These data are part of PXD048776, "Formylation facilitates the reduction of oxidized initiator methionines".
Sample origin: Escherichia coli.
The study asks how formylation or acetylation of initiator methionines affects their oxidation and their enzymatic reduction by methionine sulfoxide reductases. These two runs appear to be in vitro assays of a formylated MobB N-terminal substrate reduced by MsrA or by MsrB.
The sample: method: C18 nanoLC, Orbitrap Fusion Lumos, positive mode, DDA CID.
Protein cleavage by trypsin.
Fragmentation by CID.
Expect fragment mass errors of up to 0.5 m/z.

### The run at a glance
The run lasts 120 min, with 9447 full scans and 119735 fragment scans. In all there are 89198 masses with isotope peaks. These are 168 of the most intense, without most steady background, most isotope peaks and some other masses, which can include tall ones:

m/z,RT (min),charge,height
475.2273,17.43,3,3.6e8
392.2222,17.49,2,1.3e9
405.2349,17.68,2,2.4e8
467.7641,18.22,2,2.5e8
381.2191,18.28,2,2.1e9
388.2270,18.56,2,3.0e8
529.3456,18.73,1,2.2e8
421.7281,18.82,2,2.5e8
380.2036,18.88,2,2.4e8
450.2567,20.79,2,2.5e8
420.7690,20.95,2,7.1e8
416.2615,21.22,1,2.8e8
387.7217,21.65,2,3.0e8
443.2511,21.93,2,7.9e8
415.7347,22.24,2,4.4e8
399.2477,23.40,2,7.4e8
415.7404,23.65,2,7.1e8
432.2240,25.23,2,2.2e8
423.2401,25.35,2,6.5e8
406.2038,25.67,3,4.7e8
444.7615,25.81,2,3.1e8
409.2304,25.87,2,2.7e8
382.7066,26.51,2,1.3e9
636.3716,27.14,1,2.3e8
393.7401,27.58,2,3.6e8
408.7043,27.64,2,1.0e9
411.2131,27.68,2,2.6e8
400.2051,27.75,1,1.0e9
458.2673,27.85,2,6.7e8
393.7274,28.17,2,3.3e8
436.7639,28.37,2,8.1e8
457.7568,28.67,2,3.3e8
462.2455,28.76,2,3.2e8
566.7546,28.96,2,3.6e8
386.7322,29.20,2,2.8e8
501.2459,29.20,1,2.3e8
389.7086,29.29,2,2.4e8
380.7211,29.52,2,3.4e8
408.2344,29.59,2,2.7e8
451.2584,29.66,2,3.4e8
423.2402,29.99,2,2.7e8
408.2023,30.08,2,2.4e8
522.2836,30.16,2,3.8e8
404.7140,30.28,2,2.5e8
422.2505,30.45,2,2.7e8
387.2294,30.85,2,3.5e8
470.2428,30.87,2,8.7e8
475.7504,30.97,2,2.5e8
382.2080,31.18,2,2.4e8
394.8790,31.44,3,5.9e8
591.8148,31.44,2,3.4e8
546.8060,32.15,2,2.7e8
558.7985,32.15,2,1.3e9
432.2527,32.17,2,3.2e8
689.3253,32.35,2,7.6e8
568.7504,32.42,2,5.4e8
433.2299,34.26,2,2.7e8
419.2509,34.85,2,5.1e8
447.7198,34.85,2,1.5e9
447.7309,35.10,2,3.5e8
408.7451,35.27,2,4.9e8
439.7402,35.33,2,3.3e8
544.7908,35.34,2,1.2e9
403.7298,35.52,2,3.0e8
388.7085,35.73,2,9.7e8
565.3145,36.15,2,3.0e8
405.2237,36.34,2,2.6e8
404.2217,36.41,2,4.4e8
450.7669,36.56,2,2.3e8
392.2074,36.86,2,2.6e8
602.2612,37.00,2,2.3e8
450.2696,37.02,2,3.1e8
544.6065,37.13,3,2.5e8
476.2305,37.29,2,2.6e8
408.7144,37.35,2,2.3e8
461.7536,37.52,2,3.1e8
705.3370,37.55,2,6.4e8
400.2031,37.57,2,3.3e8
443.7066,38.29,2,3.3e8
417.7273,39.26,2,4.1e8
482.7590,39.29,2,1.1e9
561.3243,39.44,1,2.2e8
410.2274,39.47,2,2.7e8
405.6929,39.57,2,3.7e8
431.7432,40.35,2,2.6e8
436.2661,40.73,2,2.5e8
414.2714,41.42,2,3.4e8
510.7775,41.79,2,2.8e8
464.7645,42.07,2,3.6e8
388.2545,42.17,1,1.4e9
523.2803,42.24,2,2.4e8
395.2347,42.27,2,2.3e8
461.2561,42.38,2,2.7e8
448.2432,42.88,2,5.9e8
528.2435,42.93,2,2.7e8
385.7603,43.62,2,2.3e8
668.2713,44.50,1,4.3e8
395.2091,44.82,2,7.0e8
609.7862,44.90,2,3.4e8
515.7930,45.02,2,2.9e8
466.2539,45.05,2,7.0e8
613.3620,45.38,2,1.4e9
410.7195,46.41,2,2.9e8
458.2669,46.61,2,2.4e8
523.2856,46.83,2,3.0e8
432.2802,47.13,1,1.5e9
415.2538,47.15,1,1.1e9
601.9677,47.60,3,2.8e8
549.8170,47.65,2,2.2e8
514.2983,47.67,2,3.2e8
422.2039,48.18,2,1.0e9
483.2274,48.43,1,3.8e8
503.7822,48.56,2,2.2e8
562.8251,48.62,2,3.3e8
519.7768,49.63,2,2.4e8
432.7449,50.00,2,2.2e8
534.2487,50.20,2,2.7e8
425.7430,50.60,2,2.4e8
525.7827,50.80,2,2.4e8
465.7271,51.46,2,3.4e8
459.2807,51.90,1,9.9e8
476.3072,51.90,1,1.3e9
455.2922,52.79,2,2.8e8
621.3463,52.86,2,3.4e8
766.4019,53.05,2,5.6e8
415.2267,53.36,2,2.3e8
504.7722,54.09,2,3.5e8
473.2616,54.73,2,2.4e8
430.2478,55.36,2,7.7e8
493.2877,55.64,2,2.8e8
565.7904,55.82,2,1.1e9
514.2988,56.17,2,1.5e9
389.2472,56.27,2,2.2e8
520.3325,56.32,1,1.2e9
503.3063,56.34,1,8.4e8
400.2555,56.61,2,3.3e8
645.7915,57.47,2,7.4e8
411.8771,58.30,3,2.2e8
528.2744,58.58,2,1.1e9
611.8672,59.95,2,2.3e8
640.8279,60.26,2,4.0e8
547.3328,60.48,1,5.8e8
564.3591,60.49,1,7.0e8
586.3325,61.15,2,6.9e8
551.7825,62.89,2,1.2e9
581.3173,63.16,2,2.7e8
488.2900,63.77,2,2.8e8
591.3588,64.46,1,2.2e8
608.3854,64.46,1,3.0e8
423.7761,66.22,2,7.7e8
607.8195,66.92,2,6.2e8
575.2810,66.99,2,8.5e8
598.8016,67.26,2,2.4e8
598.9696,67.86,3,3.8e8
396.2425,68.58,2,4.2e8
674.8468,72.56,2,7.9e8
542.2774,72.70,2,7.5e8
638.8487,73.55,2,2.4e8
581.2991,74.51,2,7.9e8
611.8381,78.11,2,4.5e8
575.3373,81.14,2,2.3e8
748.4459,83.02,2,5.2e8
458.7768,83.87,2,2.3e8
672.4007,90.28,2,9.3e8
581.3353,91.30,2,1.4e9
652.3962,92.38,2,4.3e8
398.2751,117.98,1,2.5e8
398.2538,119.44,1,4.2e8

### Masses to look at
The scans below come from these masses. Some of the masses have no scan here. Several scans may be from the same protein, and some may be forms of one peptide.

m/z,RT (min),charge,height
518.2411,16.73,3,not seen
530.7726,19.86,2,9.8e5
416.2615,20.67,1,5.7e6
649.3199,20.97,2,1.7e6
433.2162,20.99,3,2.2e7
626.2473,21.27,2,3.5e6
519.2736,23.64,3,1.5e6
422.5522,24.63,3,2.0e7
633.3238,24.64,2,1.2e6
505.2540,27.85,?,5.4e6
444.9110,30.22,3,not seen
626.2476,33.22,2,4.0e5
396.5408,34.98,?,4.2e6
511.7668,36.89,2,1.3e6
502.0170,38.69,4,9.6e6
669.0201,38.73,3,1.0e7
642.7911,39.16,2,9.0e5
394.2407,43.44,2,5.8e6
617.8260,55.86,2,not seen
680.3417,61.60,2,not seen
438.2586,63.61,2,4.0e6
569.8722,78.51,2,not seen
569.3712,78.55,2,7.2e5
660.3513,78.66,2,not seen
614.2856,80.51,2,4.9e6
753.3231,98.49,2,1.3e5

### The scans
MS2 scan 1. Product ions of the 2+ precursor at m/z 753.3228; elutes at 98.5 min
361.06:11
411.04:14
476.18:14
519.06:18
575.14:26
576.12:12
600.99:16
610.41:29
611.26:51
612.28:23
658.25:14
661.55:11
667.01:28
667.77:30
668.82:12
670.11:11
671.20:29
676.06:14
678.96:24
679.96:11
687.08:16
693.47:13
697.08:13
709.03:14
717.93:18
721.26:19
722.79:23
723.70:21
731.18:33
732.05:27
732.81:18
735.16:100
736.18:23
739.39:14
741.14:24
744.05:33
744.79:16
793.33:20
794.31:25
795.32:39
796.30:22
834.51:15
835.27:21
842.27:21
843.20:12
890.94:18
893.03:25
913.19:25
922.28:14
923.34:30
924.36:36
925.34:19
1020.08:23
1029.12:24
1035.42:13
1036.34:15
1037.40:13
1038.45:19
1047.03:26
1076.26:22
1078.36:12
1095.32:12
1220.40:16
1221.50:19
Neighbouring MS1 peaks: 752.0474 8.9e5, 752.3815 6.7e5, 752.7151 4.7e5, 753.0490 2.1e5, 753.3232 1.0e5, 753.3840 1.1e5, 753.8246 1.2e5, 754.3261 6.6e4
Ranking:
  NDLSYAGNFLNM[Oxidation]M [0.40]
Matched peaks:
361.06:11 unknown
411.04:14 y3
476.18:14 unknown
519.06:18 unknown
575.14:26 b5-H2O
576.12:12 unknown
600.99:16 unknown
610.41:29 unknown
611.26:51 unknown
612.28:23 unknown
658.25:14 unknown
661.55:11 unknown
667.01:28 unknown
667.77:30 unknown
668.82:12 unknown
670.11:11 unknown
671.20:29 y5
676.06:14 unknown
678.96:24 unknown
679.96:11 unknown
687.08:16 unknown
693.47:13 unknown
697.08:13 unknown
709.03:14 unknown
717.93:18 unknown
721.26:19 b7
722.79:23 unknown
723.70:21 unknown
731.18:33 unknown
732.05:27 unknown
732.81:18 unknown
735.16:100 unknown
736.18:23 unknown
739.39:14 unknown
741.14:24 unknown
744.05:33 p-H2O++
744.79:16 unknown
793.33:20 unknown
794.31:25 unknown
795.32:39 unknown
796.30:22 unknown
834.51:15 unknown
835.27:21 b8
842.27:21 y7
843.20:12 y7 M+1
890.94:18 unknown
893.03:25 unknown
913.19:25 unknown
922.28:14 unknown
923.34:30 unknown
924.36:36 unknown
925.34:19 unknown
1020.08:23 unknown
1029.12:24 unknown
1035.42:13 unknown
1036.34:15 unknown
1037.40:13 unknown
1038.45:19 unknown
1047.03:26 unknown
1076.26:22 y9
1078.36:12 unknown
1095.32:12 b10
1220.40:16 unknown
1221.50:19 unknown

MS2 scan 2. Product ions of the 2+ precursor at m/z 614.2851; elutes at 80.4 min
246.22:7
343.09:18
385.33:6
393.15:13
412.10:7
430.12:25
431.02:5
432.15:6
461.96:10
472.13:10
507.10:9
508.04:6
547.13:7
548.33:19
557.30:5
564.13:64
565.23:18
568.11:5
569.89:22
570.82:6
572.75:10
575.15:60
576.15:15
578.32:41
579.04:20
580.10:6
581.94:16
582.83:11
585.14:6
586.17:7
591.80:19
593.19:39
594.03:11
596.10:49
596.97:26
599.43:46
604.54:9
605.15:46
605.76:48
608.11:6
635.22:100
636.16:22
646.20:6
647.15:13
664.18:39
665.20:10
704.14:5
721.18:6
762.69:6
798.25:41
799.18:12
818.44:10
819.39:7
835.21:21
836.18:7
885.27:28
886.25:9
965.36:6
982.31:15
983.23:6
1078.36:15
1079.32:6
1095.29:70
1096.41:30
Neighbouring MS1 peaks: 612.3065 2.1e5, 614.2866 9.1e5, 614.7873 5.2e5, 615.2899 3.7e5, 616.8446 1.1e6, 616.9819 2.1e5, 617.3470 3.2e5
Ranking:
  NDLSYAGNFLN [0.99]
Matched peaks:
246.22:7 y2
343.09:18 b3
385.33:6 unknown
393.15:13 y3
412.10:7 b4-H2O
430.12:25 b4
431.02:5 b4 M+1
432.15:6 unknown
461.96:10 unknown
472.13:10 unknown
507.10:9 y4
508.04:6 unknown
547.13:7 y5-NH3
548.33:19 unknown
557.30:5 unknown
564.13:64 y5
565.23:18 y5 M+1
568.11:5 unknown
569.89:22 unknown
570.82:6 unknown
572.75:10 unknown
575.15:60 b5-H2O
576.15:15 unknown
578.32:41 unknown
579.04:20 unknown
580.10:6 unknown
581.94:16 unknown
582.83:11 unknown
585.14:6 unknown
586.17:7 unknown
591.80:19 unknown
593.19:39 b5
594.03:11 b5 M+1
596.10:49 unknown
596.97:26 unknown
599.43:46 unknown
604.54:9 unknown
605.15:46 p-H2O++
605.76:48 unknown
608.11:6 unknown
635.22:100 y6
636.16:22 y6 M+1
646.20:6 b6-H2O
647.15:13 b6-NH3
664.18:39 b6
665.20:10 b6 M+1
704.14:5 b7-NH3
721.18:6 b7
762.69:6 unknown
798.25:41 y7
799.18:12 y7 M+1
818.44:10 unknown
819.39:7 unknown
835.21:21 b8
836.18:7 b8 M+1
885.27:28 y8
886.25:9 y8 M+1
965.36:6 b9-NH3
982.31:15 b9
983.23:6 b9 M+1
1078.36:15 b10-NH3
1079.32:6 b10-NH3 M+1
1095.29:70 b10
1096.41:30 unknown

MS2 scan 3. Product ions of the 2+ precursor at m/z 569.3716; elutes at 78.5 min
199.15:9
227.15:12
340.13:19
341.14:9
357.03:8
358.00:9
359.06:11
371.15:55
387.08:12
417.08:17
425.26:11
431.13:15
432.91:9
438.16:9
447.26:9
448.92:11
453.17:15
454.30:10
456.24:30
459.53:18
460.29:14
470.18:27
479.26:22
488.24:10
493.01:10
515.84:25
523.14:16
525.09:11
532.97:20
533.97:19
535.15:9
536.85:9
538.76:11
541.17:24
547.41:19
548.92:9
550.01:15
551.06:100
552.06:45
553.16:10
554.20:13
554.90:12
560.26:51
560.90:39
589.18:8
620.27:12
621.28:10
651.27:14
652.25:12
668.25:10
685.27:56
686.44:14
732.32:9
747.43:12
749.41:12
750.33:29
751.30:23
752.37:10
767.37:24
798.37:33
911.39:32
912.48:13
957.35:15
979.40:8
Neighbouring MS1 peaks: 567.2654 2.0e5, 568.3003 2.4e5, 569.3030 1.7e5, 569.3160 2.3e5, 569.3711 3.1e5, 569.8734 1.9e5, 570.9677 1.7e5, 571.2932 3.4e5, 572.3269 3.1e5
Ranking:
  LLLINTVPVR [0.99]
Matched peaks:
199.15:9 a2
227.15:12 b2
340.13:19 b3
341.14:9 unknown
357.03:8 unknown
358.00:9 unknown
359.06:11 unknown
371.15:55 y3
387.08:12 unknown
417.08:17 unknown
425.26:11 a4
431.13:15 unknown
432.91:9 unknown
438.16:9 unknown
447.26:9 unknown
448.92:11 unknown
453.17:15 b4 or y4-NH3
454.30:10 unknown
456.24:30 y8++
459.53:18 unknown
460.29:14 unknown
470.18:27 y4
479.26:22 unknown
488.24:10 unknown
493.01:10 unknown
515.84:25 unknown
523.14:16 unknown
525.09:11 unknown
532.97:20 unknown
533.97:19 unknown
535.15:9 unknown
536.85:9 unknown
538.76:11 unknown
541.17:24 unknown
547.41:19 unknown
548.92:9 unknown
550.01:15 unknown
551.06:100 unknown
552.06:45 unknown
553.16:10 unknown
554.20:13 y5-NH3
554.90:12 unknown
560.26:51 p-H2O++
560.90:39 unknown
589.18:8 unknown
620.27:12 unknown
621.28:10 unknown
651.27:14 b6-NH3
652.25:12 unknown
668.25:10 b6 or y6-NH3
685.27:56 y6
686.44:14 y6 M+1
732.32:9 unknown
747.43:12 unknown
749.41:12 b7-H2O
750.33:29 b7-NH3
751.30:23 unknown
752.37:10 unknown
767.37:24 b7
798.37:33 y7
911.39:32 y8
912.48:13 y8 M+1
957.35:15 unknown
979.40:8 unknown

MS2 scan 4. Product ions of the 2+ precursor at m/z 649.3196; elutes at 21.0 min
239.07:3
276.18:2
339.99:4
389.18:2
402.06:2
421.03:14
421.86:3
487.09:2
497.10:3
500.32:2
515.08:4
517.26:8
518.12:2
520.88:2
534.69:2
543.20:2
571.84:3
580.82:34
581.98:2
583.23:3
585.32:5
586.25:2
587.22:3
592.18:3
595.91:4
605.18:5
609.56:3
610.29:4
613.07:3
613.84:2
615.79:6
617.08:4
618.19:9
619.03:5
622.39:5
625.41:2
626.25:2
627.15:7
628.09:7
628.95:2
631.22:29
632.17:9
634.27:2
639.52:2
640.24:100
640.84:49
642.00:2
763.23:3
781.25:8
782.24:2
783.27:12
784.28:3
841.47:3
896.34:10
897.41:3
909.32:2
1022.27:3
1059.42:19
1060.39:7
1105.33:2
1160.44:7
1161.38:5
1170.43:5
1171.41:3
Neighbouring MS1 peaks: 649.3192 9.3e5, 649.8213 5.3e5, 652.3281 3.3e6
Ranking:
  HTM[Dioxidation]IHEQITR [0.90]
Matched peaks:
239.07:3 b2
276.18:2 unknown
339.99:4 unknown
389.18:2 y3
402.06:2 b3
421.03:14 unknown
421.86:3 unknown
487.09:2 a4
497.10:3 b4-H2O
500.32:2 unknown
515.08:4 b4
517.26:8 y4
518.12:2 y4 M+1
520.88:2 unknown
534.69:2 unknown
543.20:2 unknown
571.84:3 unknown
580.82:34 y9++
581.98:2 unknown
583.23:3 unknown
585.32:5 unknown
586.25:2 unknown
587.22:3 unknown
592.18:3 unknown
595.91:4 unknown
605.18:5 unknown
609.56:3 unknown
610.29:4 unknown
613.07:3 unknown
613.84:2 unknown
615.79:6 unknown
617.08:4 unknown
618.19:9 unknown
619.03:5 unknown
622.39:5 unknown
625.41:2 unknown
626.25:2 unknown
627.15:7 unknown
628.09:7 unknown
628.95:2 unknown
631.22:29 unknown
632.17:9 unknown
634.27:2 unknown
639.52:2 unknown
640.24:100 p-H2O++
640.84:49 unknown
642.00:2 unknown
763.23:3 b6-H2O
781.25:8 b6
782.24:2 b6 M+1
783.27:12 y6
784.28:3 y6 M+1
841.47:3 unknown
896.34:10 y7
897.41:3 y7 M+1
909.32:2 b7
1022.27:3 b8
1059.42:19 y8
1060.39:7 y8 M+1
1105.33:2 b9-H2O
1160.44:7 y9
1161.38:5 y9 M+1
1170.43:5 unknown
1171.41:3 unknown

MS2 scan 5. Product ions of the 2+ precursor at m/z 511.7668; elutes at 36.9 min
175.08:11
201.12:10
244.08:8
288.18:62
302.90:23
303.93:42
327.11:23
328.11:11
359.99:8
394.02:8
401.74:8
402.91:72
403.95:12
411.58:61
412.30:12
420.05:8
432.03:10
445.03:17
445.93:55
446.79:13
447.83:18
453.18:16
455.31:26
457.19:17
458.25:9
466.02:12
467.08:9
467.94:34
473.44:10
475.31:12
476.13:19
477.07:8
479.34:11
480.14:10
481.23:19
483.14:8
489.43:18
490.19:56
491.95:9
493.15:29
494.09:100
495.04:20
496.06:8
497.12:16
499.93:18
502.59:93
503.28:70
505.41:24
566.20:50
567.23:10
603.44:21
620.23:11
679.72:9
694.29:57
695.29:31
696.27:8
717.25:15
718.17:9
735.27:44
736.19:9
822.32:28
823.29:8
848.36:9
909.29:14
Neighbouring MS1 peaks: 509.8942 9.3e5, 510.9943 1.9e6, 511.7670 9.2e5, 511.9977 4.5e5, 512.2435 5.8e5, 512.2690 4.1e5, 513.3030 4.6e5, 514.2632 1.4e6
Ranking:
  LSQQYDLR [0.99]
Matched peaks:
175.08:11 y1
201.12:10 b2
244.08:8 unknown
288.18:62 y2
302.90:23 unknown
303.93:42 unknown
327.11:23 unknown
328.11:11 unknown
359.99:8 unknown
394.02:8 unknown
401.74:8 unknown
402.91:72 unknown
403.95:12 unknown
411.58:61 y6++
412.30:12 unknown
420.05:8 unknown
432.03:10 unknown
445.03:17 unknown
445.93:55 unknown
446.79:13 unknown
447.83:18 unknown
453.18:16 unknown
455.31:26 y7++
457.19:17 b4
458.25:9 unknown
466.02:12 unknown
467.08:9 unknown
467.94:34 unknown
473.44:10 unknown
475.31:12 unknown
476.13:19 unknown
477.07:8 unknown
479.34:11 unknown
480.14:10 unknown
481.23:19 unknown
483.14:8 unknown
489.43:18 unknown
490.19:56 unknown
491.95:9 unknown
493.15:29 unknown
494.09:100 unknown
495.04:20 unknown
496.06:8 unknown
497.12:16 unknown
499.93:18 unknown
502.59:93 p-H2O++
503.28:70 unknown
505.41:24 unknown
566.20:50 y4
567.23:10 y4 M+1
603.44:21 unknown
620.23:11 b5
679.72:9 unknown
694.29:57 y5
695.29:31 y5 M+1
696.27:8 unknown
717.25:15 b6-H2O
718.17:9 unknown
735.27:44 b6
736.19:9 b6 M+1
822.32:28 y6
823.29:8 y6 M+1
848.36:9 b7
909.29:14 y7

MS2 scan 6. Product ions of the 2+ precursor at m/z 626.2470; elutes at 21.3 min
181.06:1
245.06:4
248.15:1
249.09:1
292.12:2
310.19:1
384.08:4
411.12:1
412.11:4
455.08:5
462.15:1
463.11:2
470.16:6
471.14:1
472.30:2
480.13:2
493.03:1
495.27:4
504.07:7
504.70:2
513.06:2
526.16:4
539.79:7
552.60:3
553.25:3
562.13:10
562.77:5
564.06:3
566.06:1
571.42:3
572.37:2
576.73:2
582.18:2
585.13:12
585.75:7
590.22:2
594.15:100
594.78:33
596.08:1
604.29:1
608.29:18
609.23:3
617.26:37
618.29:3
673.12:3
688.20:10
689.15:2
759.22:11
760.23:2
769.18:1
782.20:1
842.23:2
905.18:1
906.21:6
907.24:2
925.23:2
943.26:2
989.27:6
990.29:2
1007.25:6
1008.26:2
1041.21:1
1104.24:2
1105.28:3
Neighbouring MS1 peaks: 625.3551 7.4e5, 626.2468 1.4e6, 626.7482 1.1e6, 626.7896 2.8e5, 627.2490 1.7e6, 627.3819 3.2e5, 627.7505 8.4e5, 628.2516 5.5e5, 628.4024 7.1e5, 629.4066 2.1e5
Ranking:
  MPTM[Dioxidation]AAM[Oxidation]C[Carbamidomethyl]YK [0.25]
  M[Dioxidation]PTMAAM[Oxidation]C[Carbamidomethyl]YK [0.15]
The doubt is over which residue is modified.
Matched peaks for the leading candidate:
181.06:1 unknown
245.06:4 unknown
248.15:1 unknown
249.09:1 unknown
292.12:2 unknown
310.19:1 unknown
384.08:4 unknown
411.12:1 unknown
412.11:4 unknown
455.08:5 unknown
462.15:1 unknown
463.11:2 unknown
470.16:6 y3
471.14:1 y3 M+1
472.30:2 unknown
480.13:2 unknown
493.03:1 unknown
495.27:4 unknown
504.07:7 unknown
504.70:2 unknown
513.06:2 unknown
526.16:4 unknown
539.79:7 unknown
552.60:3 unknown
553.25:3 unknown
562.13:10 unknown
562.77:5 unknown
564.06:3 b5
566.06:1 unknown
571.42:3 unknown
572.37:2 unknown
576.73:2 unknown
582.18:2 unknown
585.13:12 unknown
585.75:7 unknown
590.22:2 unknown
594.15:100 unknown
594.78:33 unknown
596.08:1 unknown
604.29:1 unknown
608.29:18 unknown
609.23:3 unknown
617.26:37 unknown
618.29:3 unknown
673.12:3 unknown
688.20:10 y5
689.15:2 y5 M+1
759.22:11 y6
760.23:2 y6 M+1
769.18:1 unknown
782.20:1 b7
842.23:2 unknown
905.18:1 unknown
906.21:6 unknown
907.24:2 unknown
925.23:2 unknown
943.26:2 unknown
989.27:6 unknown
990.29:2 unknown
1007.25:6 unknown
1008.26:2 unknown
1041.21:1 unknown
1104.24:2 unknown
1105.28:3 b9

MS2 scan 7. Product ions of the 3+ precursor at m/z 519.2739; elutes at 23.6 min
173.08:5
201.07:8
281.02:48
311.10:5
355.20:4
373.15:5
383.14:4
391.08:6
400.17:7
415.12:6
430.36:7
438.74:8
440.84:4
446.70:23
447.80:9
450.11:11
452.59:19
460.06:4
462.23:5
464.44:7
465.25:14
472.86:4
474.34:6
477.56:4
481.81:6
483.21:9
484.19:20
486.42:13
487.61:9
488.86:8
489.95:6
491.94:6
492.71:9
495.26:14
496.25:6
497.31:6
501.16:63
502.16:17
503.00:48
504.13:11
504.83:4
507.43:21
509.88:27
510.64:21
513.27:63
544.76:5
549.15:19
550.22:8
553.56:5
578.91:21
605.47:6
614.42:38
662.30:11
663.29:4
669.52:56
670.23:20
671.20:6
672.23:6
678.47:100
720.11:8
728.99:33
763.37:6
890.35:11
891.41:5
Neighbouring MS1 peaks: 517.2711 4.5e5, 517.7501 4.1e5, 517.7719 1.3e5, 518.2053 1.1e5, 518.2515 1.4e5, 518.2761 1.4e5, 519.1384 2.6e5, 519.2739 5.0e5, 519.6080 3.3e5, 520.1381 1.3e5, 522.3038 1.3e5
Ranking:
  VTQAGHQATIVSTDK [0.99]
Matched peaks:
173.08:5 a2
201.07:8 b2
281.02:48 unknown
311.10:5 b3-H2O
355.20:4 unknown
373.15:5 unknown
383.14:4 b4-NH3
391.08:6 unknown
400.17:7 b4
415.12:6 unknown
430.36:7 unknown
438.74:8 b9-H2O++
440.84:4 unknown
446.70:23 unknown
447.80:9 unknown
450.11:11 y4
452.59:19 y13+++
460.06:4 unknown
462.23:5 unknown
464.44:7 unknown
465.25:14 unknown
472.86:4 unknown
474.34:6 unknown
477.56:4 unknown
481.81:6 y9++
483.21:9 unknown
484.19:20 unknown
486.42:13 y14+++
487.61:9 unknown
488.86:8 unknown
489.95:6 unknown
491.94:6 unknown
492.71:9 unknown
495.26:14 b10-H2O++
496.25:6 unknown
497.31:6 unknown
501.16:63 unknown
502.16:17 unknown
503.00:48 unknown
504.13:11 unknown
504.83:4 unknown
507.43:21 unknown
509.88:27 unknown
510.64:21 unknown
513.27:63 p-H2O+++
544.76:5 unknown
549.15:19 y5
550.22:8 unknown
553.56:5 unknown
578.91:21 y11++
605.47:6 unknown
614.42:38 y12++
662.30:11 y6
663.29:4 y6 M+1
669.52:56 unknown
670.23:20 unknown
671.20:6 unknown
672.23:6 unknown
678.47:100 y13++
720.11:8 unknown
728.99:33 y14++
763.37:6 y7
890.35:11 unknown
891.41:5 unknown

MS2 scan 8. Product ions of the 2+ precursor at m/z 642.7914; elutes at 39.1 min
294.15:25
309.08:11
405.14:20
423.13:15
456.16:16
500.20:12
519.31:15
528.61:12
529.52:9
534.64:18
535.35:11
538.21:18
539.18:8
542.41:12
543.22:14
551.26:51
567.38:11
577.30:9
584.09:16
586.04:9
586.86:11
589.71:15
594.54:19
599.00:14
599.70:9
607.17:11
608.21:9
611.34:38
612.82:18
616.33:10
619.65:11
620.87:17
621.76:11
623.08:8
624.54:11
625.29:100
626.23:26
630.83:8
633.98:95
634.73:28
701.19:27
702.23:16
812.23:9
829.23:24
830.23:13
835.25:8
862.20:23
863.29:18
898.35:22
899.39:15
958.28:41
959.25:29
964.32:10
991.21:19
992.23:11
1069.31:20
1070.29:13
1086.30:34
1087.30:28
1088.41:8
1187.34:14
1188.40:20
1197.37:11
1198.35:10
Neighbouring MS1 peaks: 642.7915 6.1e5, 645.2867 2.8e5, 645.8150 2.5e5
Ranking:
  PTQEQYDEFK [0.99]
Matched peaks:
294.15:25 y2
309.08:11 b3-H2O
405.14:20 unknown
423.13:15 y3
456.16:16 b4
500.20:12 unknown
519.31:15 unknown
528.61:12 unknown
529.52:9 unknown
534.64:18 unknown
535.35:11 unknown
538.21:18 y4
539.18:8 y4 M+1
542.41:12 unknown
543.22:14 unknown
551.26:51 unknown
567.38:11 unknown
577.30:9 unknown
584.09:16 b5
586.04:9 unknown
586.86:11 unknown
589.71:15 unknown
594.54:19 unknown
599.00:14 unknown
599.70:9 unknown
607.17:11 unknown
608.21:9 unknown
611.34:38 unknown
612.82:18 unknown
616.33:10 unknown
619.65:11 unknown
620.87:17 unknown
621.76:11 unknown
623.08:8 unknown
624.54:11 unknown
625.29:100 unknown
626.23:26 unknown
630.83:8 unknown
633.98:95 p-H2O++
634.73:28 unknown
701.19:27 y5
702.23:16 y5 M+1
812.23:9 y6-NH3
829.23:24 y6
830.23:13 y6 M+1
835.25:8 unknown
862.20:23 b7
863.29:18 unknown
898.35:22 unknown
899.39:15 unknown
958.28:41 y7
959.25:29 y7 M+1
964.32:10 unknown
991.21:19 b8
992.23:11 b8 M+1
1069.31:20 y8-NH3
1070.29:13 y8-NH3 M+1
1086.30:34 y8
1087.30:28 y8 M+1
1088.41:8 unknown
1187.34:14 y9
1188.40:20 unknown
1197.37:11 unknown
1198.35:10 unknown

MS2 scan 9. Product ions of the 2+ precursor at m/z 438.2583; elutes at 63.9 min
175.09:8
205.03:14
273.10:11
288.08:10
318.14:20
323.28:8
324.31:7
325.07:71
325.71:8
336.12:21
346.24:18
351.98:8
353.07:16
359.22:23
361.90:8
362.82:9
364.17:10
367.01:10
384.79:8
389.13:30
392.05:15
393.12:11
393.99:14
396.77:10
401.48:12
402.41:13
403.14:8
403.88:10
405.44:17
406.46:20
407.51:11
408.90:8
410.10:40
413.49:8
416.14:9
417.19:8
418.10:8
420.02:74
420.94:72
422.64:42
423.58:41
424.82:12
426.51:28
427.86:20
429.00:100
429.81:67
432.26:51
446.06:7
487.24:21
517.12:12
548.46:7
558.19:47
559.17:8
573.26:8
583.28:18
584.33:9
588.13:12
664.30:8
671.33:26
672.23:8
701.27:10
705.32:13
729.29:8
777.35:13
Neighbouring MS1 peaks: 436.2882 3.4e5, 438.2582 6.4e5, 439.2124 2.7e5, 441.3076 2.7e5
Ranking:
  GFLAQALR [0.99]
Matched peaks:
175.09:8 y1
205.03:14 b2
273.10:11 unknown
288.08:10 y2
318.14:20 b3
323.28:8 unknown
324.31:7 unknown
325.07:71 unknown
325.71:8 unknown
336.12:21 y6++
346.24:18 unknown
351.98:8 unknown
353.07:16 unknown
359.22:23 y3
361.90:8 unknown
362.82:9 unknown
364.17:10 unknown
367.01:10 unknown
384.79:8 unknown
389.13:30 b4
392.05:15 unknown
393.12:11 unknown
393.99:14 unknown
396.77:10 unknown
401.48:12 unknown
402.41:13 unknown
403.14:8 unknown
403.88:10 unknown
405.44:17 unknown
406.46:20 unknown
407.51:11 unknown
408.90:8 unknown
410.10:40 y7++
413.49:8 unknown
416.14:9 unknown
417.19:8 unknown
418.10:8 unknown
420.02:74 unknown
420.94:72 unknown
422.64:42 unknown
423.58:41 unknown
424.82:12 unknown
426.51:28 unknown
427.86:20 unknown
429.00:100 p-H2O++
429.81:67 unknown
432.26:51 unknown
446.06:7 unknown
487.24:21 y4
517.12:12 b5
548.46:7 unknown
558.19:47 y5
559.17:8 y5 M+1
573.26:8 unknown
583.28:18 unknown
584.33:9 unknown
588.13:12 unknown
664.30:8 unknown
671.33:26 y6
672.23:8 y6 M+1
701.27:10 b7
705.32:13 unknown
729.29:8 unknown
777.35:13 unknown

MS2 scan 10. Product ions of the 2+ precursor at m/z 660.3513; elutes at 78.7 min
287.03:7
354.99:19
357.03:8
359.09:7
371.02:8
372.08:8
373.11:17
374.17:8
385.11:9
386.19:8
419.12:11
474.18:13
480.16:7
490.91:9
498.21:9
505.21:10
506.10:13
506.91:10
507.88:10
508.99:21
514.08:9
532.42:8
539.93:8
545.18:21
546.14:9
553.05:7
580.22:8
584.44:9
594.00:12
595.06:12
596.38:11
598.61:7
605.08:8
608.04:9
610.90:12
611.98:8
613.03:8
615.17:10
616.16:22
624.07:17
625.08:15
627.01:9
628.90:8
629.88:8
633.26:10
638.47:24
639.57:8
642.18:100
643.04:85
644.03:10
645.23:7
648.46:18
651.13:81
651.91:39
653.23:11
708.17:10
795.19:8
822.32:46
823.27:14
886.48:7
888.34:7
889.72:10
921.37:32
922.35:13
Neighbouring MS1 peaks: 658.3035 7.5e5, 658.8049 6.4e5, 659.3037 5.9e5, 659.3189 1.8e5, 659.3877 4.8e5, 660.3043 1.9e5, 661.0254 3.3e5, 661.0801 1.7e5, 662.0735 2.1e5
Ranking:
  LDGLVNYADALR [0.99]
Matched peaks:
287.03:7 unknown
354.99:19 unknown
357.03:8 unknown
359.09:7 y3
371.02:8 unknown
372.08:8 unknown
373.11:17 unknown
374.17:8 unknown
385.11:9 unknown
386.19:8 unknown
419.12:11 unknown
474.18:13 y4
480.16:7 b5-H2O
490.91:9 unknown
498.21:9 b5
505.21:10 unknown
506.10:13 unknown
506.91:10 unknown
507.88:10 unknown
508.99:21 unknown
514.08:9 unknown
532.42:8 unknown
539.93:8 unknown
545.18:21 y5
546.14:9 y5 M+1
553.05:7 unknown
580.22:8 unknown
584.44:9 unknown
594.00:12 unknown
595.06:12 unknown
596.38:11 unknown
598.61:7 unknown
605.08:8 unknown
608.04:9 unknown
610.90:12 unknown
611.98:8 unknown
613.03:8 unknown
615.17:10 unknown
616.16:22 unknown
624.07:17 unknown
625.08:15 unknown
627.01:9 unknown
628.90:8 unknown
629.88:8 unknown
633.26:10 unknown
638.47:24 unknown
639.57:8 unknown
642.18:100 unknown
643.04:85 unknown
644.03:10 unknown
645.23:7 unknown
648.46:18 unknown
651.13:81 p-H2O++
651.91:39 unknown
653.23:11 unknown
708.17:10 y6
795.19:8 unknown
822.32:46 y7
823.27:14 y7 M+1
886.48:7 unknown
888.34:7 unknown
889.72:10 unknown
921.37:32 y8
922.35:13 y8 M+1

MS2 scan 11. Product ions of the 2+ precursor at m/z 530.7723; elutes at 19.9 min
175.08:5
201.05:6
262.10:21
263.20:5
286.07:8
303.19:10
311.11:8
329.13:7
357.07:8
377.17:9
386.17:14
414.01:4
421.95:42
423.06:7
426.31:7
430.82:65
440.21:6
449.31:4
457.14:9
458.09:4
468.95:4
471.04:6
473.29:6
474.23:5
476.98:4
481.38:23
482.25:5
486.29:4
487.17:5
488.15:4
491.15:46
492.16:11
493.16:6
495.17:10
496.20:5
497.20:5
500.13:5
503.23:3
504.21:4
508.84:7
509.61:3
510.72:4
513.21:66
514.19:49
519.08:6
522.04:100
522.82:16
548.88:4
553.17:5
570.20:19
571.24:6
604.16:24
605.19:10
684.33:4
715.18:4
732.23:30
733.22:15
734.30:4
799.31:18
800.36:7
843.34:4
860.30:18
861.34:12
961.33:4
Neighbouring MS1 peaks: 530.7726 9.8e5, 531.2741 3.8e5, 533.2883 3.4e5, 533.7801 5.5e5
Ranking:
  VTQQINDSR [0.99]
Matched peaks:
175.08:5 y1
201.05:6 b2
262.10:21 y2
263.20:5 unknown
286.07:8 unknown
303.19:10 unknown
311.11:8 b3-H2O
329.13:7 b3
357.07:8 unknown
377.17:9 y3
386.17:14 unknown
414.01:4 unknown
421.95:42 unknown
423.06:7 unknown
426.31:7 unknown
430.82:65 y7++
440.21:6 b4-NH3
449.31:4 unknown
457.14:9 b4
458.09:4 unknown
468.95:4 unknown
471.04:6 unknown
473.29:6 unknown
474.23:5 unknown
476.98:4 unknown
481.38:23 y8++
482.25:5 unknown
486.29:4 unknown
487.17:5 unknown
488.15:4 unknown
491.15:46 y4
492.16:11 y4 M+1
493.16:6 unknown
495.17:10 unknown
496.20:5 unknown
497.20:5 unknown
500.13:5 unknown
503.23:3 unknown
504.21:4 unknown
508.84:7 unknown
509.61:3 unknown
510.72:4 unknown
513.21:66 unknown
514.19:49 unknown
519.08:6 unknown
522.04:100 p-H2O++
522.82:16 unknown
548.88:4 unknown
553.17:5 b5-NH3
570.20:19 b5
571.24:6 b5 M+1
604.16:24 y5
605.19:10 y5 M+1
684.33:4 b6
715.18:4 y6-NH3
732.23:30 y6
733.22:15 y6 M+1
734.30:4 unknown
799.31:18 b7
800.36:7 b7 M+1
843.34:4 y7-NH3
860.30:18 y7
861.34:12 y7 M+1
961.33:4 y8

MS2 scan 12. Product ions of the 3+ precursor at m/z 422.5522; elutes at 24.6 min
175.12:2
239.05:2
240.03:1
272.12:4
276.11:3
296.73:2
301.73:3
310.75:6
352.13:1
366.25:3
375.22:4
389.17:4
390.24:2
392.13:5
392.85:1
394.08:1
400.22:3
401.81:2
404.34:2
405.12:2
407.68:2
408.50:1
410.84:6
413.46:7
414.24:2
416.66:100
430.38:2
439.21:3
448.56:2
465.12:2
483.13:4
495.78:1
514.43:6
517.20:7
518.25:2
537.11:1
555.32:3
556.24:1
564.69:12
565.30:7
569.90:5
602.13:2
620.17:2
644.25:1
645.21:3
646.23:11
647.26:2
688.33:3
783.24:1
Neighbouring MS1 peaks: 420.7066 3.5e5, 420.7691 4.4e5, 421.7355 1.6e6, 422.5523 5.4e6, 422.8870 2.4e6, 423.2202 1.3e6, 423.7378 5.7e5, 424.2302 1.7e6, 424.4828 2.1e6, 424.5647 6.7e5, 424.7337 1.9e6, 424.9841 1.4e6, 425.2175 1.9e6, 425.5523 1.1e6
Compared with scan 4, the neutral mass is about 31.99 Da lighter. Recurring here: that scan's y3 and y4. Moved by the same mass, divided by the ion's charge: scan 4's b4 to 483.13, y9++ to 564.69.
Ranking:
  HTMIHEQITR [0.99]
Matched peaks:
175.12:2 unknown
239.05:2 unknown
240.03:1 unknown
272.12:4 unknown
276.11:3 y2
296.73:2 unknown
301.73:3 unknown
310.75:6 b5++
352.13:1 unknown
366.25:3 unknown
375.22:4 b6++
389.17:4 y3
390.24:2 y3 M+1
392.13:5 y6++
392.85:1 unknown
394.08:1 unknown
400.22:3 unknown
401.81:2 unknown
404.34:2 unknown
405.12:2 unknown
407.68:2 unknown
408.50:1 unknown
410.84:6 unknown
413.46:7 unknown
414.24:2 unknown
416.66:100 p-H2O+++
430.38:2 unknown
439.21:3 b7++
448.56:2 unknown
465.12:2 b4-H2O
483.13:4 b4
495.78:1 unknown
514.43:6 y8++
517.20:7 y4
518.25:2 y4 M+1
537.11:1 unknown
555.32:3 unknown
556.24:1 unknown
564.69:12 y9++
565.30:7 unknown
569.90:5 unknown
602.13:2 unknown
620.17:2 b5
644.25:1 unknown
645.21:3 unknown
646.23:11 y5
647.26:2 y5 M+1
688.33:3 unknown
783.24:1 unknown

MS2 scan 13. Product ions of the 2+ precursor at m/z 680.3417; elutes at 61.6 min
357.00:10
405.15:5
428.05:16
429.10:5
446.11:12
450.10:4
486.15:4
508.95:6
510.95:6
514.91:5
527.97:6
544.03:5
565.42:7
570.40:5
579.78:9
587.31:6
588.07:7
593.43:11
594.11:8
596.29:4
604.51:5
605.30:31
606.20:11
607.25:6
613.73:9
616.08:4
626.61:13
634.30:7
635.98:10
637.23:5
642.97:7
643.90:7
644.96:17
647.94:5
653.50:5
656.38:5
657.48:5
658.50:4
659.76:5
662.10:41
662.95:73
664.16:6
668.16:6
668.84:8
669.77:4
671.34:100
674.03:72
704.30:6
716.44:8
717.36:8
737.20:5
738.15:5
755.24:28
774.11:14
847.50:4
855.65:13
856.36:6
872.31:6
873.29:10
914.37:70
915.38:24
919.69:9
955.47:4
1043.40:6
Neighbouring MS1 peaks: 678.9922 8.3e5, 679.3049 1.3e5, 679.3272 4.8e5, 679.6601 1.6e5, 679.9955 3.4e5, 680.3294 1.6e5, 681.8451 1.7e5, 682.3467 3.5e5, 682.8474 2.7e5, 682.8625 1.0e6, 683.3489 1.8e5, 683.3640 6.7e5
Ranking:
  DNSEPLVSLETR [0.85]
Matched peaks:
357.00:10 unknown
405.15:5 y3
428.05:16 b4-H2O
429.10:5 unknown
446.11:12 b4
450.10:4 unknown
486.15:4 unknown
508.95:6 unknown
510.95:6 unknown
514.91:5 unknown
527.97:6 unknown
544.03:5 unknown
565.42:7 unknown
570.40:5 unknown
579.78:9 unknown
587.31:6 y5-H2O
588.07:7 unknown
593.43:11 unknown
594.11:8 unknown
596.29:4 unknown
604.51:5 unknown
605.30:31 y5
606.20:11 y5 M+1
607.25:6 unknown
613.73:9 unknown
616.08:4 unknown
626.61:13 unknown
634.30:7 unknown
635.98:10 unknown
637.23:5 unknown
642.97:7 unknown
643.90:7 unknown
644.96:17 unknown
647.94:5 unknown
653.50:5 unknown
656.38:5 b6
657.48:5 unknown
658.50:4 unknown
659.76:5 unknown
662.10:41 unknown
662.95:73 unknown
664.16:6 unknown
668.16:6 unknown
668.84:8 unknown
669.77:4 unknown
671.34:100 p-H2O++
674.03:72 unknown
704.30:6 y6
716.44:8 unknown
717.36:8 unknown
737.20:5 b7-H2O
738.15:5 unknown
755.24:28 b7
774.11:14 unknown
847.50:4 unknown
855.65:13 unknown
856.36:6 unknown
872.31:6 unknown
873.29:10 unknown
914.37:70 y8
915.38:24 y8 M+1
919.69:9 unknown
955.47:4 b9
1043.40:6 y9

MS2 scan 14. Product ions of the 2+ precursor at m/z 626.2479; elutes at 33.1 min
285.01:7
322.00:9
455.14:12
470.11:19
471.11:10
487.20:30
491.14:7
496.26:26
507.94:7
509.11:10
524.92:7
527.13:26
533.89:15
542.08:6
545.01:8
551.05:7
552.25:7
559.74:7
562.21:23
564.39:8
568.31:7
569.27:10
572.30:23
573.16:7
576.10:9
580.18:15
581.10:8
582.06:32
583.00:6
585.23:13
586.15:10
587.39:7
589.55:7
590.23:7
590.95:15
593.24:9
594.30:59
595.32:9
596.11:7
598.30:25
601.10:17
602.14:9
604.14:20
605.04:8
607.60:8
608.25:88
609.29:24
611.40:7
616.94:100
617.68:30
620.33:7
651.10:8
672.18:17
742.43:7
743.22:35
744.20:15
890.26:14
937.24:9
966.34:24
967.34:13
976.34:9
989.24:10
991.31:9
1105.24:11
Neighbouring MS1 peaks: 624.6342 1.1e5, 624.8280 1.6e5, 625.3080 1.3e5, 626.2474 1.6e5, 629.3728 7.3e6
Ranking:
  M[Dioxidation]PTM[Oxidation]AAMC[Carbamidomethyl]YK [0.90]
Matched peaks:
285.01:7 unknown
322.00:9 unknown
455.14:12 unknown
470.11:19 y3
471.11:10 unknown
487.20:30 y8-H2O++
491.14:7 b4-H2O
496.26:26 y8++
507.94:7 unknown
509.11:10 b4
524.92:7 unknown
527.13:26 unknown
533.89:15 unknown
542.08:6 unknown
545.01:8 unknown
551.05:7 unknown
552.25:7 unknown
559.74:7 unknown
562.21:23 b5-H2O
564.39:8 unknown
568.31:7 unknown
569.27:10 unknown
572.30:23 unknown
573.16:7 unknown
576.10:9 unknown
580.18:15 b5
581.10:8 b5 M+1
582.06:32 unknown
583.00:6 unknown
585.23:13 unknown
586.15:10 unknown
587.39:7 unknown
589.55:7 unknown
590.23:7 unknown
590.95:15 unknown
593.24:9 unknown
594.30:59 unknown
595.32:9 unknown
596.11:7 unknown
598.30:25 unknown
601.10:17 y4
602.14:9 unknown
604.14:20 unknown
605.04:8 unknown
607.60:8 unknown
608.25:88 unknown
609.29:24 unknown
611.40:7 unknown
616.94:100 p-H2O++
617.68:30 unknown
620.33:7 unknown
651.10:8 b6
672.18:17 y5
742.43:7 unknown
743.22:35 y6
744.20:15 y6 M+1
890.26:14 y7
937.24:9 unknown
966.34:24 unknown
967.34:13 unknown
976.34:9 unknown
989.24:10 unknown
991.31:9 y8
1105.24:11 b9

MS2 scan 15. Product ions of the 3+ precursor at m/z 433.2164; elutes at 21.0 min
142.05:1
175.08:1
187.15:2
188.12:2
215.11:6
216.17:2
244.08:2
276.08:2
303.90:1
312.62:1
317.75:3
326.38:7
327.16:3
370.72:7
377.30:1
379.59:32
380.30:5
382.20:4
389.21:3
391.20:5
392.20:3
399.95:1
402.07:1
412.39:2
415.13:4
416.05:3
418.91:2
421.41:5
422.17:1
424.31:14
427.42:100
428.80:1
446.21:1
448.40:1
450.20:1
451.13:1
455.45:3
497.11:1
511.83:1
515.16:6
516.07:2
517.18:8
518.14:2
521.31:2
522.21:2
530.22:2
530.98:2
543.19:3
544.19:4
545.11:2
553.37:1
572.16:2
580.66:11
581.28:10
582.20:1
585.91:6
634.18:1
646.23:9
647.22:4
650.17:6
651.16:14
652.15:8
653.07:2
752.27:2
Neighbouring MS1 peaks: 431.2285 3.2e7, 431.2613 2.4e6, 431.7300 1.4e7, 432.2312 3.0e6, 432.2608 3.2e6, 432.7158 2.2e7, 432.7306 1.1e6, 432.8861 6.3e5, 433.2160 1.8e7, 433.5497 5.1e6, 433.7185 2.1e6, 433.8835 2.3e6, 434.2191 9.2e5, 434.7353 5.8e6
The same neutral mass as scan 4, in a different charge state and at about the same time. Shared peaks include scan 4's b4, y3, y4 and y9++.
Ranking:
  HTM[Dioxidation]IHEQITR [0.90]
Matched peaks:
142.05:1 unknown
175.08:1 unknown
187.15:2 unknown
188.12:2 unknown
215.11:6 unknown
216.17:2 unknown
244.08:2 unknown
276.08:2 y2
303.90:1 unknown
312.62:1 unknown
317.75:3 unknown
326.38:7 unknown
327.16:3 unknown
370.72:7 unknown
377.30:1 unknown
379.59:32 unknown
380.30:5 unknown
382.20:4 unknown
389.21:3 y3
391.20:5 b6++
392.20:3 unknown
399.95:1 unknown
402.07:1 unknown
412.39:2 unknown
415.13:4 unknown
416.05:3 unknown
418.91:2 unknown
421.41:5 unknown
422.17:1 unknown
424.31:14 unknown
427.42:100 p-H2O+++
428.80:1 unknown
446.21:1 unknown
448.40:1 unknown
450.20:1 unknown
451.13:1 unknown
455.45:3 unknown
497.11:1 unknown
511.83:1 unknown
515.16:6 b4
516.07:2 b4 M+1
517.18:8 y4
518.14:2 y4 M+1
521.31:2 unknown
522.21:2 unknown
530.22:2 y8++
530.98:2 unknown
543.19:3 unknown
544.19:4 unknown
545.11:2 unknown
553.37:1 unknown
572.16:2 unknown
580.66:11 y9++
581.28:10 unknown
582.20:1 unknown
585.91:6 unknown
634.18:1 unknown
646.23:9 y5
647.22:4 y5 M+1
650.17:6 unknown
651.16:14 unknown
652.15:8 unknown
653.07:2 unknown
752.27:2 unknown

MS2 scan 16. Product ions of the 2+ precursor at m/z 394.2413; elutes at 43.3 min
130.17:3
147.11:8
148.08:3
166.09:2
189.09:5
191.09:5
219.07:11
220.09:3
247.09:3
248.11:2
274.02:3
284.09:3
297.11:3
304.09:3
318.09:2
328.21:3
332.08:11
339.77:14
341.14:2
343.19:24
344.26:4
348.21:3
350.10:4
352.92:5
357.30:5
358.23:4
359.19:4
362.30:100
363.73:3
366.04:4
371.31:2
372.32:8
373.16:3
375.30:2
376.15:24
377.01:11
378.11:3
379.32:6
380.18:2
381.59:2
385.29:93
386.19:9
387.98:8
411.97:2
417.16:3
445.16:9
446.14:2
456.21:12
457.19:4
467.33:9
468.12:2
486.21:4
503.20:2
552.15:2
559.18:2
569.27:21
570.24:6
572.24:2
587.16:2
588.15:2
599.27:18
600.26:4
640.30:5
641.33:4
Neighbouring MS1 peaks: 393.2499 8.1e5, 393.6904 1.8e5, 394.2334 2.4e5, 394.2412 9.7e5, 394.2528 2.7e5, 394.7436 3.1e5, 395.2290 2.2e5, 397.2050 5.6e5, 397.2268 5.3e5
Ranking:
  M[Oxidation]ALIPVK [0.99]
Matched peaks:
130.17:3 unknown
147.11:8 y1
148.08:3 unknown
166.09:2 unknown
189.09:5 unknown
191.09:5 a2
219.07:11 b2
220.09:3 unknown
247.09:3 unknown
248.11:2 unknown
274.02:3 unknown
284.09:3 unknown
297.11:3 unknown
304.09:3 a3
318.09:2 unknown
328.21:3 unknown
332.08:11 b3
339.77:14 unknown
341.14:2 unknown
343.19:24 y3
344.26:4 unknown
348.21:3 unknown
350.10:4 unknown
352.92:5 unknown
357.30:5 unknown
358.23:4 unknown
359.19:4 unknown
362.30:100 unknown
363.73:3 unknown
366.04:4 unknown
371.31:2 unknown
372.32:8 unknown
373.16:3 unknown
375.30:2 unknown
376.15:24 unknown
377.01:11 unknown
378.11:3 unknown
379.32:6 unknown
380.18:2 unknown
381.59:2 unknown
385.29:93 p-H2O++
386.19:9 unknown
387.98:8 unknown
411.97:2 unknown
417.16:3 unknown
445.16:9 b4
446.14:2 b4 M+1
456.21:12 y4
457.19:4 y4 M+1
467.33:9 unknown
468.12:2 unknown
486.21:4 unknown
503.20:2 unknown
552.15:2 unknown
559.18:2 unknown
569.27:21 y5
570.24:6 y5 M+1
572.24:2 unknown
587.16:2 unknown
588.15:2 unknown
599.27:18 unknown
600.26:4 unknown
640.30:5 y6
641.33:4 unknown

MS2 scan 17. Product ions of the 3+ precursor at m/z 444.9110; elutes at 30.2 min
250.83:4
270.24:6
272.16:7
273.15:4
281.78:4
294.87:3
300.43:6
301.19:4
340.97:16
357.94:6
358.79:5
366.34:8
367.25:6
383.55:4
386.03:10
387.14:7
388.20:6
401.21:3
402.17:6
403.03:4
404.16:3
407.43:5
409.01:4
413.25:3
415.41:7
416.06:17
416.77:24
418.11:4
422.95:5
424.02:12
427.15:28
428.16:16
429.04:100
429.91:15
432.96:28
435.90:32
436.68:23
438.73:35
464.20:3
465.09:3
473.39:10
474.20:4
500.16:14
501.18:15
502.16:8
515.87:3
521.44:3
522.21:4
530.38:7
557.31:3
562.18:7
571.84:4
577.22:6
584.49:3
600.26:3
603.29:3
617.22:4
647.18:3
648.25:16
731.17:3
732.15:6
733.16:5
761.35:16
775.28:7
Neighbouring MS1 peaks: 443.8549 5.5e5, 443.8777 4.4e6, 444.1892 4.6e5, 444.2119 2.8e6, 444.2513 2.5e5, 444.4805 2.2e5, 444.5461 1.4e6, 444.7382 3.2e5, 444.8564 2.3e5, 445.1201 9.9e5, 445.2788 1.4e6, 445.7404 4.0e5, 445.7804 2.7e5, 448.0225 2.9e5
Ranking: no reliable match

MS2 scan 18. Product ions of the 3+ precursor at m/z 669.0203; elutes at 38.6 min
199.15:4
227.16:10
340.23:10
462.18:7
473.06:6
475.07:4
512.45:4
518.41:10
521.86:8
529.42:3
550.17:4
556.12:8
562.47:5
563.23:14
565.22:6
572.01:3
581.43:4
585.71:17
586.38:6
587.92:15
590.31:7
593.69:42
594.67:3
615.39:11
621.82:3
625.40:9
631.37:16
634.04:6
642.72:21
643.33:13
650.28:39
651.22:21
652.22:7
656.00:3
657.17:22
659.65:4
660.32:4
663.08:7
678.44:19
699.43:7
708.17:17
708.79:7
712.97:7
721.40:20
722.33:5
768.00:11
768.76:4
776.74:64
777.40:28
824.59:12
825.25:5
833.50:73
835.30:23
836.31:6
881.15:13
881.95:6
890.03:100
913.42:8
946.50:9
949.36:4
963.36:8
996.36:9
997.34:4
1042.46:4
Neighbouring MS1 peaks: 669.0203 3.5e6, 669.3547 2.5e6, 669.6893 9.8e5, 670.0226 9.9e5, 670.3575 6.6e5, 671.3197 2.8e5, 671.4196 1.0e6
Ranking:
  ILILHADHEQNASTSTVR [0.99]
Matched peaks:
199.15:4 a2
227.16:10 b2
340.23:10 b3
462.18:7 y4
473.06:6 unknown
475.07:4 unknown
512.45:4 unknown
518.41:10 y14+++
521.86:8 b9++
529.42:3 unknown
550.17:4 unknown
556.12:8 y15+++
562.47:5 unknown
563.23:14 y5
565.22:6 unknown
572.01:3 unknown
581.43:4 unknown
585.71:17 b10++
586.38:6 unknown
587.92:15 unknown
590.31:7 b5
593.69:42 y16+++
594.67:3 unknown
615.39:11 y11++
621.82:3 unknown
625.40:9 unknown
631.37:16 y17+++
634.04:6 unknown
642.72:21 b11++
643.33:13 unknown
650.28:39 y6
651.22:21 y6 M+1
652.22:7 unknown
656.00:3 unknown
657.17:22 unknown
659.65:4 unknown
660.32:4 unknown
663.08:7 unknown
678.44:19 b12++
699.43:7 unknown
708.17:17 y13++
708.79:7 unknown
712.97:7 unknown
721.40:20 y7
722.33:5 y7 M+1
768.00:11 y14-H2O++
768.76:4 unknown
776.74:64 y14++
777.40:28 unknown
824.59:12 y15-H2O++
825.25:5 unknown
833.50:73 y15++
835.30:23 y8
836.31:6 y8 M+1
881.15:13 y16-H2O++
881.95:6 unknown
890.03:100 y16++
913.42:8 b8
946.50:9 y17++
949.36:4 unknown
963.36:8 y9
996.36:9 unknown
997.34:4 unknown
1042.46:4 b9

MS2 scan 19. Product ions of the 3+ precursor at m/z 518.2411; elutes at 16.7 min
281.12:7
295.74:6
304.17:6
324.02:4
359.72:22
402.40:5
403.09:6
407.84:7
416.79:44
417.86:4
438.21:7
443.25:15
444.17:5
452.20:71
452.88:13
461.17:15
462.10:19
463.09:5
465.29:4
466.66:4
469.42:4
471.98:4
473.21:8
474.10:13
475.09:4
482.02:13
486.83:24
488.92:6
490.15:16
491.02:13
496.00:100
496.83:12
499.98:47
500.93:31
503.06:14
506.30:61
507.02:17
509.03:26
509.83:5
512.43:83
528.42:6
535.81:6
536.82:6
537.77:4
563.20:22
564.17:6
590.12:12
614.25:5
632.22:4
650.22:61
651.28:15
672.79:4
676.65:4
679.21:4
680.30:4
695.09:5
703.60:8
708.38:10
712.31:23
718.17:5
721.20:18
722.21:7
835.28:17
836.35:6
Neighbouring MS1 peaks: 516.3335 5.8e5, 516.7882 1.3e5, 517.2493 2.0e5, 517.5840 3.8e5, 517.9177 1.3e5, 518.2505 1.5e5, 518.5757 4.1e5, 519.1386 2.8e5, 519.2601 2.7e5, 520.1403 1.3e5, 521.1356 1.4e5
Relative to scan 18, the neutral mass is about 452.34 Da lighter. The peaks in common include that scan's y4, y5, y6, y7, y8 and y13++. Moved by the same mass, divided by the ion's charge: scan 18's b8 to 461.17 (b4 here), b9 to 590.12 (b5 here), b10++ to 359.72 (b6++ here), b11++ to 416.79 (b7++ here), b12++ to 452.20 (b8++ here).
Ranking:
  HADHEQNASTSTVR [0.99]
Matched peaks:
281.12:7 unknown
295.74:6 unknown
304.17:6 unknown
324.02:4 b3
359.72:22 b6++
402.40:5 unknown
403.09:6 unknown
407.84:7 unknown
416.79:44 b7++
417.86:4 unknown
438.21:7 unknown
443.25:15 unknown
444.17:5 unknown
452.20:71 b8++
452.88:13 unknown
461.17:15 b4
462.10:19 y4
463.09:5 y4 M+1
465.29:4 unknown
466.66:4 unknown
469.42:4 unknown
471.98:4 unknown
473.21:8 unknown
474.10:13 unknown
475.09:4 unknown
482.02:13 y9++
486.83:24 b9-H2O++
488.92:6 unknown
490.15:16 unknown
491.02:13 unknown
496.00:100 b9++
496.83:12 unknown
499.98:47 unknown
500.93:31 unknown
503.06:14 unknown
506.30:61 unknown
507.02:17 unknown
509.03:26 unknown
509.83:5 unknown
512.43:83 p-H2O+++
528.42:6 unknown
535.81:6 unknown
536.82:6 unknown
537.77:4 unknown
563.20:22 y5
564.17:6 y5 M+1
590.12:12 b5
614.25:5 unknown
632.22:4 y6-H2O
650.22:61 y6
651.28:15 y6 M+1
672.79:4 y12++
676.65:4 unknown
679.21:4 unknown
680.30:4 unknown
695.09:5 unknown
703.60:8 unknown
708.38:10 y13++
712.31:23 unknown
718.17:5 b6
721.20:18 y7
722.21:7 y7 M+1
835.28:17 y8
836.35:6 y8 M+1

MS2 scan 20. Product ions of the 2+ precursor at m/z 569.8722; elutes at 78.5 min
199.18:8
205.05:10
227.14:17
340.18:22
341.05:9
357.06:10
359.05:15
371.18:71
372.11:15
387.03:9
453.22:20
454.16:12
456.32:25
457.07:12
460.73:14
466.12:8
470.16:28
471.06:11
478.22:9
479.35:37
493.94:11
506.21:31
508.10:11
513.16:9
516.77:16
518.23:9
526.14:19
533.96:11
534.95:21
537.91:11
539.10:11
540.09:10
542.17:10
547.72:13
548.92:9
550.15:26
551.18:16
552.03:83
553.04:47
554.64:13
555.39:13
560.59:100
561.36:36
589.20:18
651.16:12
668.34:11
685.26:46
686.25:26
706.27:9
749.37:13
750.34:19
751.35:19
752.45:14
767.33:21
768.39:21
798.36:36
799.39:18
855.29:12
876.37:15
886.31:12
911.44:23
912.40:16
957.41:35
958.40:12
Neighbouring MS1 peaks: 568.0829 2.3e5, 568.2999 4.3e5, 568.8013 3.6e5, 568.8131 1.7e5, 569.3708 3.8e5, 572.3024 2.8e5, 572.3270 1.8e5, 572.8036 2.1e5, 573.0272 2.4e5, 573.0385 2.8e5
Ranking:
  LLLINTVPVR with an M+1 precursor [0.99]
Matched peaks:
199.18:8 unknown
205.05:10 unknown
227.14:17 b2
340.18:22 b3
341.05:9 unknown
357.06:10 unknown
359.05:15 unknown
371.18:71 y3
372.11:15 y3 M+1
387.03:9 unknown
453.22:20 b4
454.16:12 unknown
456.32:25 y8++
457.07:12 unknown
460.73:14 unknown
466.12:8 unknown
470.16:28 y4
471.06:11 y4 M+1
478.22:9 unknown
479.35:37 unknown
493.94:11 unknown
506.21:31 unknown
508.10:11 unknown
513.16:9 unknown
516.77:16 unknown
518.23:9 unknown
526.14:19 unknown
533.96:11 unknown
534.95:21 unknown
537.91:11 unknown
539.10:11 unknown
540.09:10 unknown
542.17:10 unknown
547.72:13 unknown
548.92:9 unknown
550.15:26 unknown
551.18:16 unknown
552.03:83 unknown
553.04:47 unknown
554.64:13 unknown
555.39:13 unknown
560.59:100 p-H2O++
561.36:36 unknown
589.20:18 unknown
651.16:12 unknown
668.34:11 b6
685.26:46 y6
686.25:26 y6 M+1
706.27:9 unknown
749.37:13 b7-H2O
750.34:19 b7-NH3
751.35:19 unknown
752.45:14 unknown
767.33:21 b7
768.39:21 unknown
798.36:36 y7
799.39:18 y7 M+1
855.29:12 unknown
876.37:15 unknown
886.31:12 unknown
911.44:23 y8
912.40:16 y8 M+1
957.41:35 unknown
958.40:12 unknown

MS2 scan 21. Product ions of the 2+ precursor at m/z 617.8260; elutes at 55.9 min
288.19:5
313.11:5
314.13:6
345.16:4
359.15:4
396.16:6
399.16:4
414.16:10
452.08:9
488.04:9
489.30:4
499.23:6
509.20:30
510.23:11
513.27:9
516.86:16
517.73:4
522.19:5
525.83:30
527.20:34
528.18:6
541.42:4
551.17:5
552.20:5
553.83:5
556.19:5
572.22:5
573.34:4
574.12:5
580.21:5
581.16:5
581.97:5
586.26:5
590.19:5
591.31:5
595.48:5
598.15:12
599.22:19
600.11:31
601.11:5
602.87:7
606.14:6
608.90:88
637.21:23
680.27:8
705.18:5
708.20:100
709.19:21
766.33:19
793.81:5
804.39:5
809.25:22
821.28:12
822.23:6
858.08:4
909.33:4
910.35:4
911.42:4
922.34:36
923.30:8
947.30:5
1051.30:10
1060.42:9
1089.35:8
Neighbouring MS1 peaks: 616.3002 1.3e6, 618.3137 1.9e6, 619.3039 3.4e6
Ranking:
  LAQTIADM[Dioxidation]ALR [0.90]
Matched peaks:
288.19:5 y2
313.11:5 b3
314.13:6 unknown
345.16:4 unknown
359.15:4 y3
396.16:6 b4-H2O
399.16:4 unknown
414.16:10 b4
452.08:9 unknown
488.04:9 unknown
489.30:4 unknown
499.23:6 a5
509.20:30 b5-H2O
510.23:11 unknown
513.27:9 unknown
516.86:16 y9-H2O++
517.73:4 unknown
522.19:5 y4
525.83:30 y9++
527.20:34 b5
528.18:6 b5 M+1
541.42:4 unknown
551.17:5 unknown
552.20:5 unknown
553.83:5 unknown
556.19:5 unknown
572.22:5 unknown
573.34:4 unknown
574.12:5 unknown
580.21:5 b6-H2O
581.16:5 unknown
581.97:5 unknown
586.26:5 unknown
590.19:5 unknown
591.31:5 unknown
595.48:5 unknown
598.15:12 b6
599.22:19 unknown
600.11:31 unknown
601.11:5 unknown
602.87:7 unknown
606.14:6 unknown
608.90:88 p-H2O++
637.21:23 y5
680.27:8 unknown
705.18:5 unknown
708.20:100 y6
709.19:21 y6 M+1
766.33:19 unknown
793.81:5 unknown
804.39:5 unknown
809.25:22 unknown
821.28:12 y7
822.23:6 y7 M+1
858.08:4 unknown
909.33:4 unknown
910.35:4 unknown
911.42:4 unknown
922.34:36 y8
923.30:8 y8 M+1
947.30:5 b9
1051.30:10 unknown
1060.42:9 b10
1089.35:8 unknown

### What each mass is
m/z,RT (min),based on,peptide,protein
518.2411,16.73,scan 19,HADHEQNASTSTVR,gltA
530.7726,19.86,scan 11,VTQQINDSR,dcuS
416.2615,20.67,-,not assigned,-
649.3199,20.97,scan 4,HTM[Dioxidation]IHEQITR,gltA
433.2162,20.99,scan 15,HTM[Dioxidation]IHEQITR,gltA
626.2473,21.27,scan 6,MPTM[Dioxidation]AAM[Oxidation]C[Carbamidomethyl]YK (only a guess),"gltA, if the peptide is right"
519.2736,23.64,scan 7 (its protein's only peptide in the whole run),VTQAGHQATIVSTDK,xni (rests on one peptide)
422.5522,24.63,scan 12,HTMIHEQITR,gltA
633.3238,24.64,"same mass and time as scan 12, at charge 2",HTMIHEQITR,gltA
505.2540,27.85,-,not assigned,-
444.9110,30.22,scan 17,not assigned,-
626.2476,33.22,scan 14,M[Dioxidation]PTM[Oxidation]AAMC[Carbamidomethyl]YK,gltA
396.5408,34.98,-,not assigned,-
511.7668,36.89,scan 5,LSQQYDLR,glcD
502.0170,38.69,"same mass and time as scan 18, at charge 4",ILILHADHEQNASTSTVR,gltA
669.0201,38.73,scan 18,ILILHADHEQNASTSTVR,gltA
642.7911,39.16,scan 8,PTQEQYDEFK,gltA
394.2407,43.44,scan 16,M[Oxidation]ALIPVK,lipA
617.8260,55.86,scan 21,LAQTIADM[Dioxidation]ALR,lipA
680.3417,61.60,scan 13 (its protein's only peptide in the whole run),DNSEPLVSLETR,yhhJ (rests on one peptide)
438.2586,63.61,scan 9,GFLAQALR,dcuS
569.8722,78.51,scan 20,LLLINTVPVR with an M+1 precursor,dcuS
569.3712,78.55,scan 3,LLLINTVPVR,dcuS
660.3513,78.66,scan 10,LDGLVNYADALR,dcuS
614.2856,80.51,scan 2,NDLSYAGNFLN,gltA
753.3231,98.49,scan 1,NDLSYAGNFLNM[Oxidation]M (only a guess),"gltA, if the peptide is right"

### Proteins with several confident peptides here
- Scans 2, 4, 8, 12, 14, 15, 18 and 19: 6 peptides of Citrate synthase (gltA, P0ABH7). These scans cover residues 96-105, 111-120, 169-178, 190-200 and 223-240 of its 427 residues. Scans 1 and 6 may belong here too.
- Scans 3, 9, 10, 11 and 20: 4 peptides of Sensor histidine kinase DcuS (dcuS, P0AEC9). These scans cover residues 140-147, 172-180, 300-309 and 334-345 of its 543 residues.
- Scans 16 and 21: 2 peptides of Lipoyl synthase (lipA, P60718). These scans cover residues 19-25 and 119-129 of its 321 residues.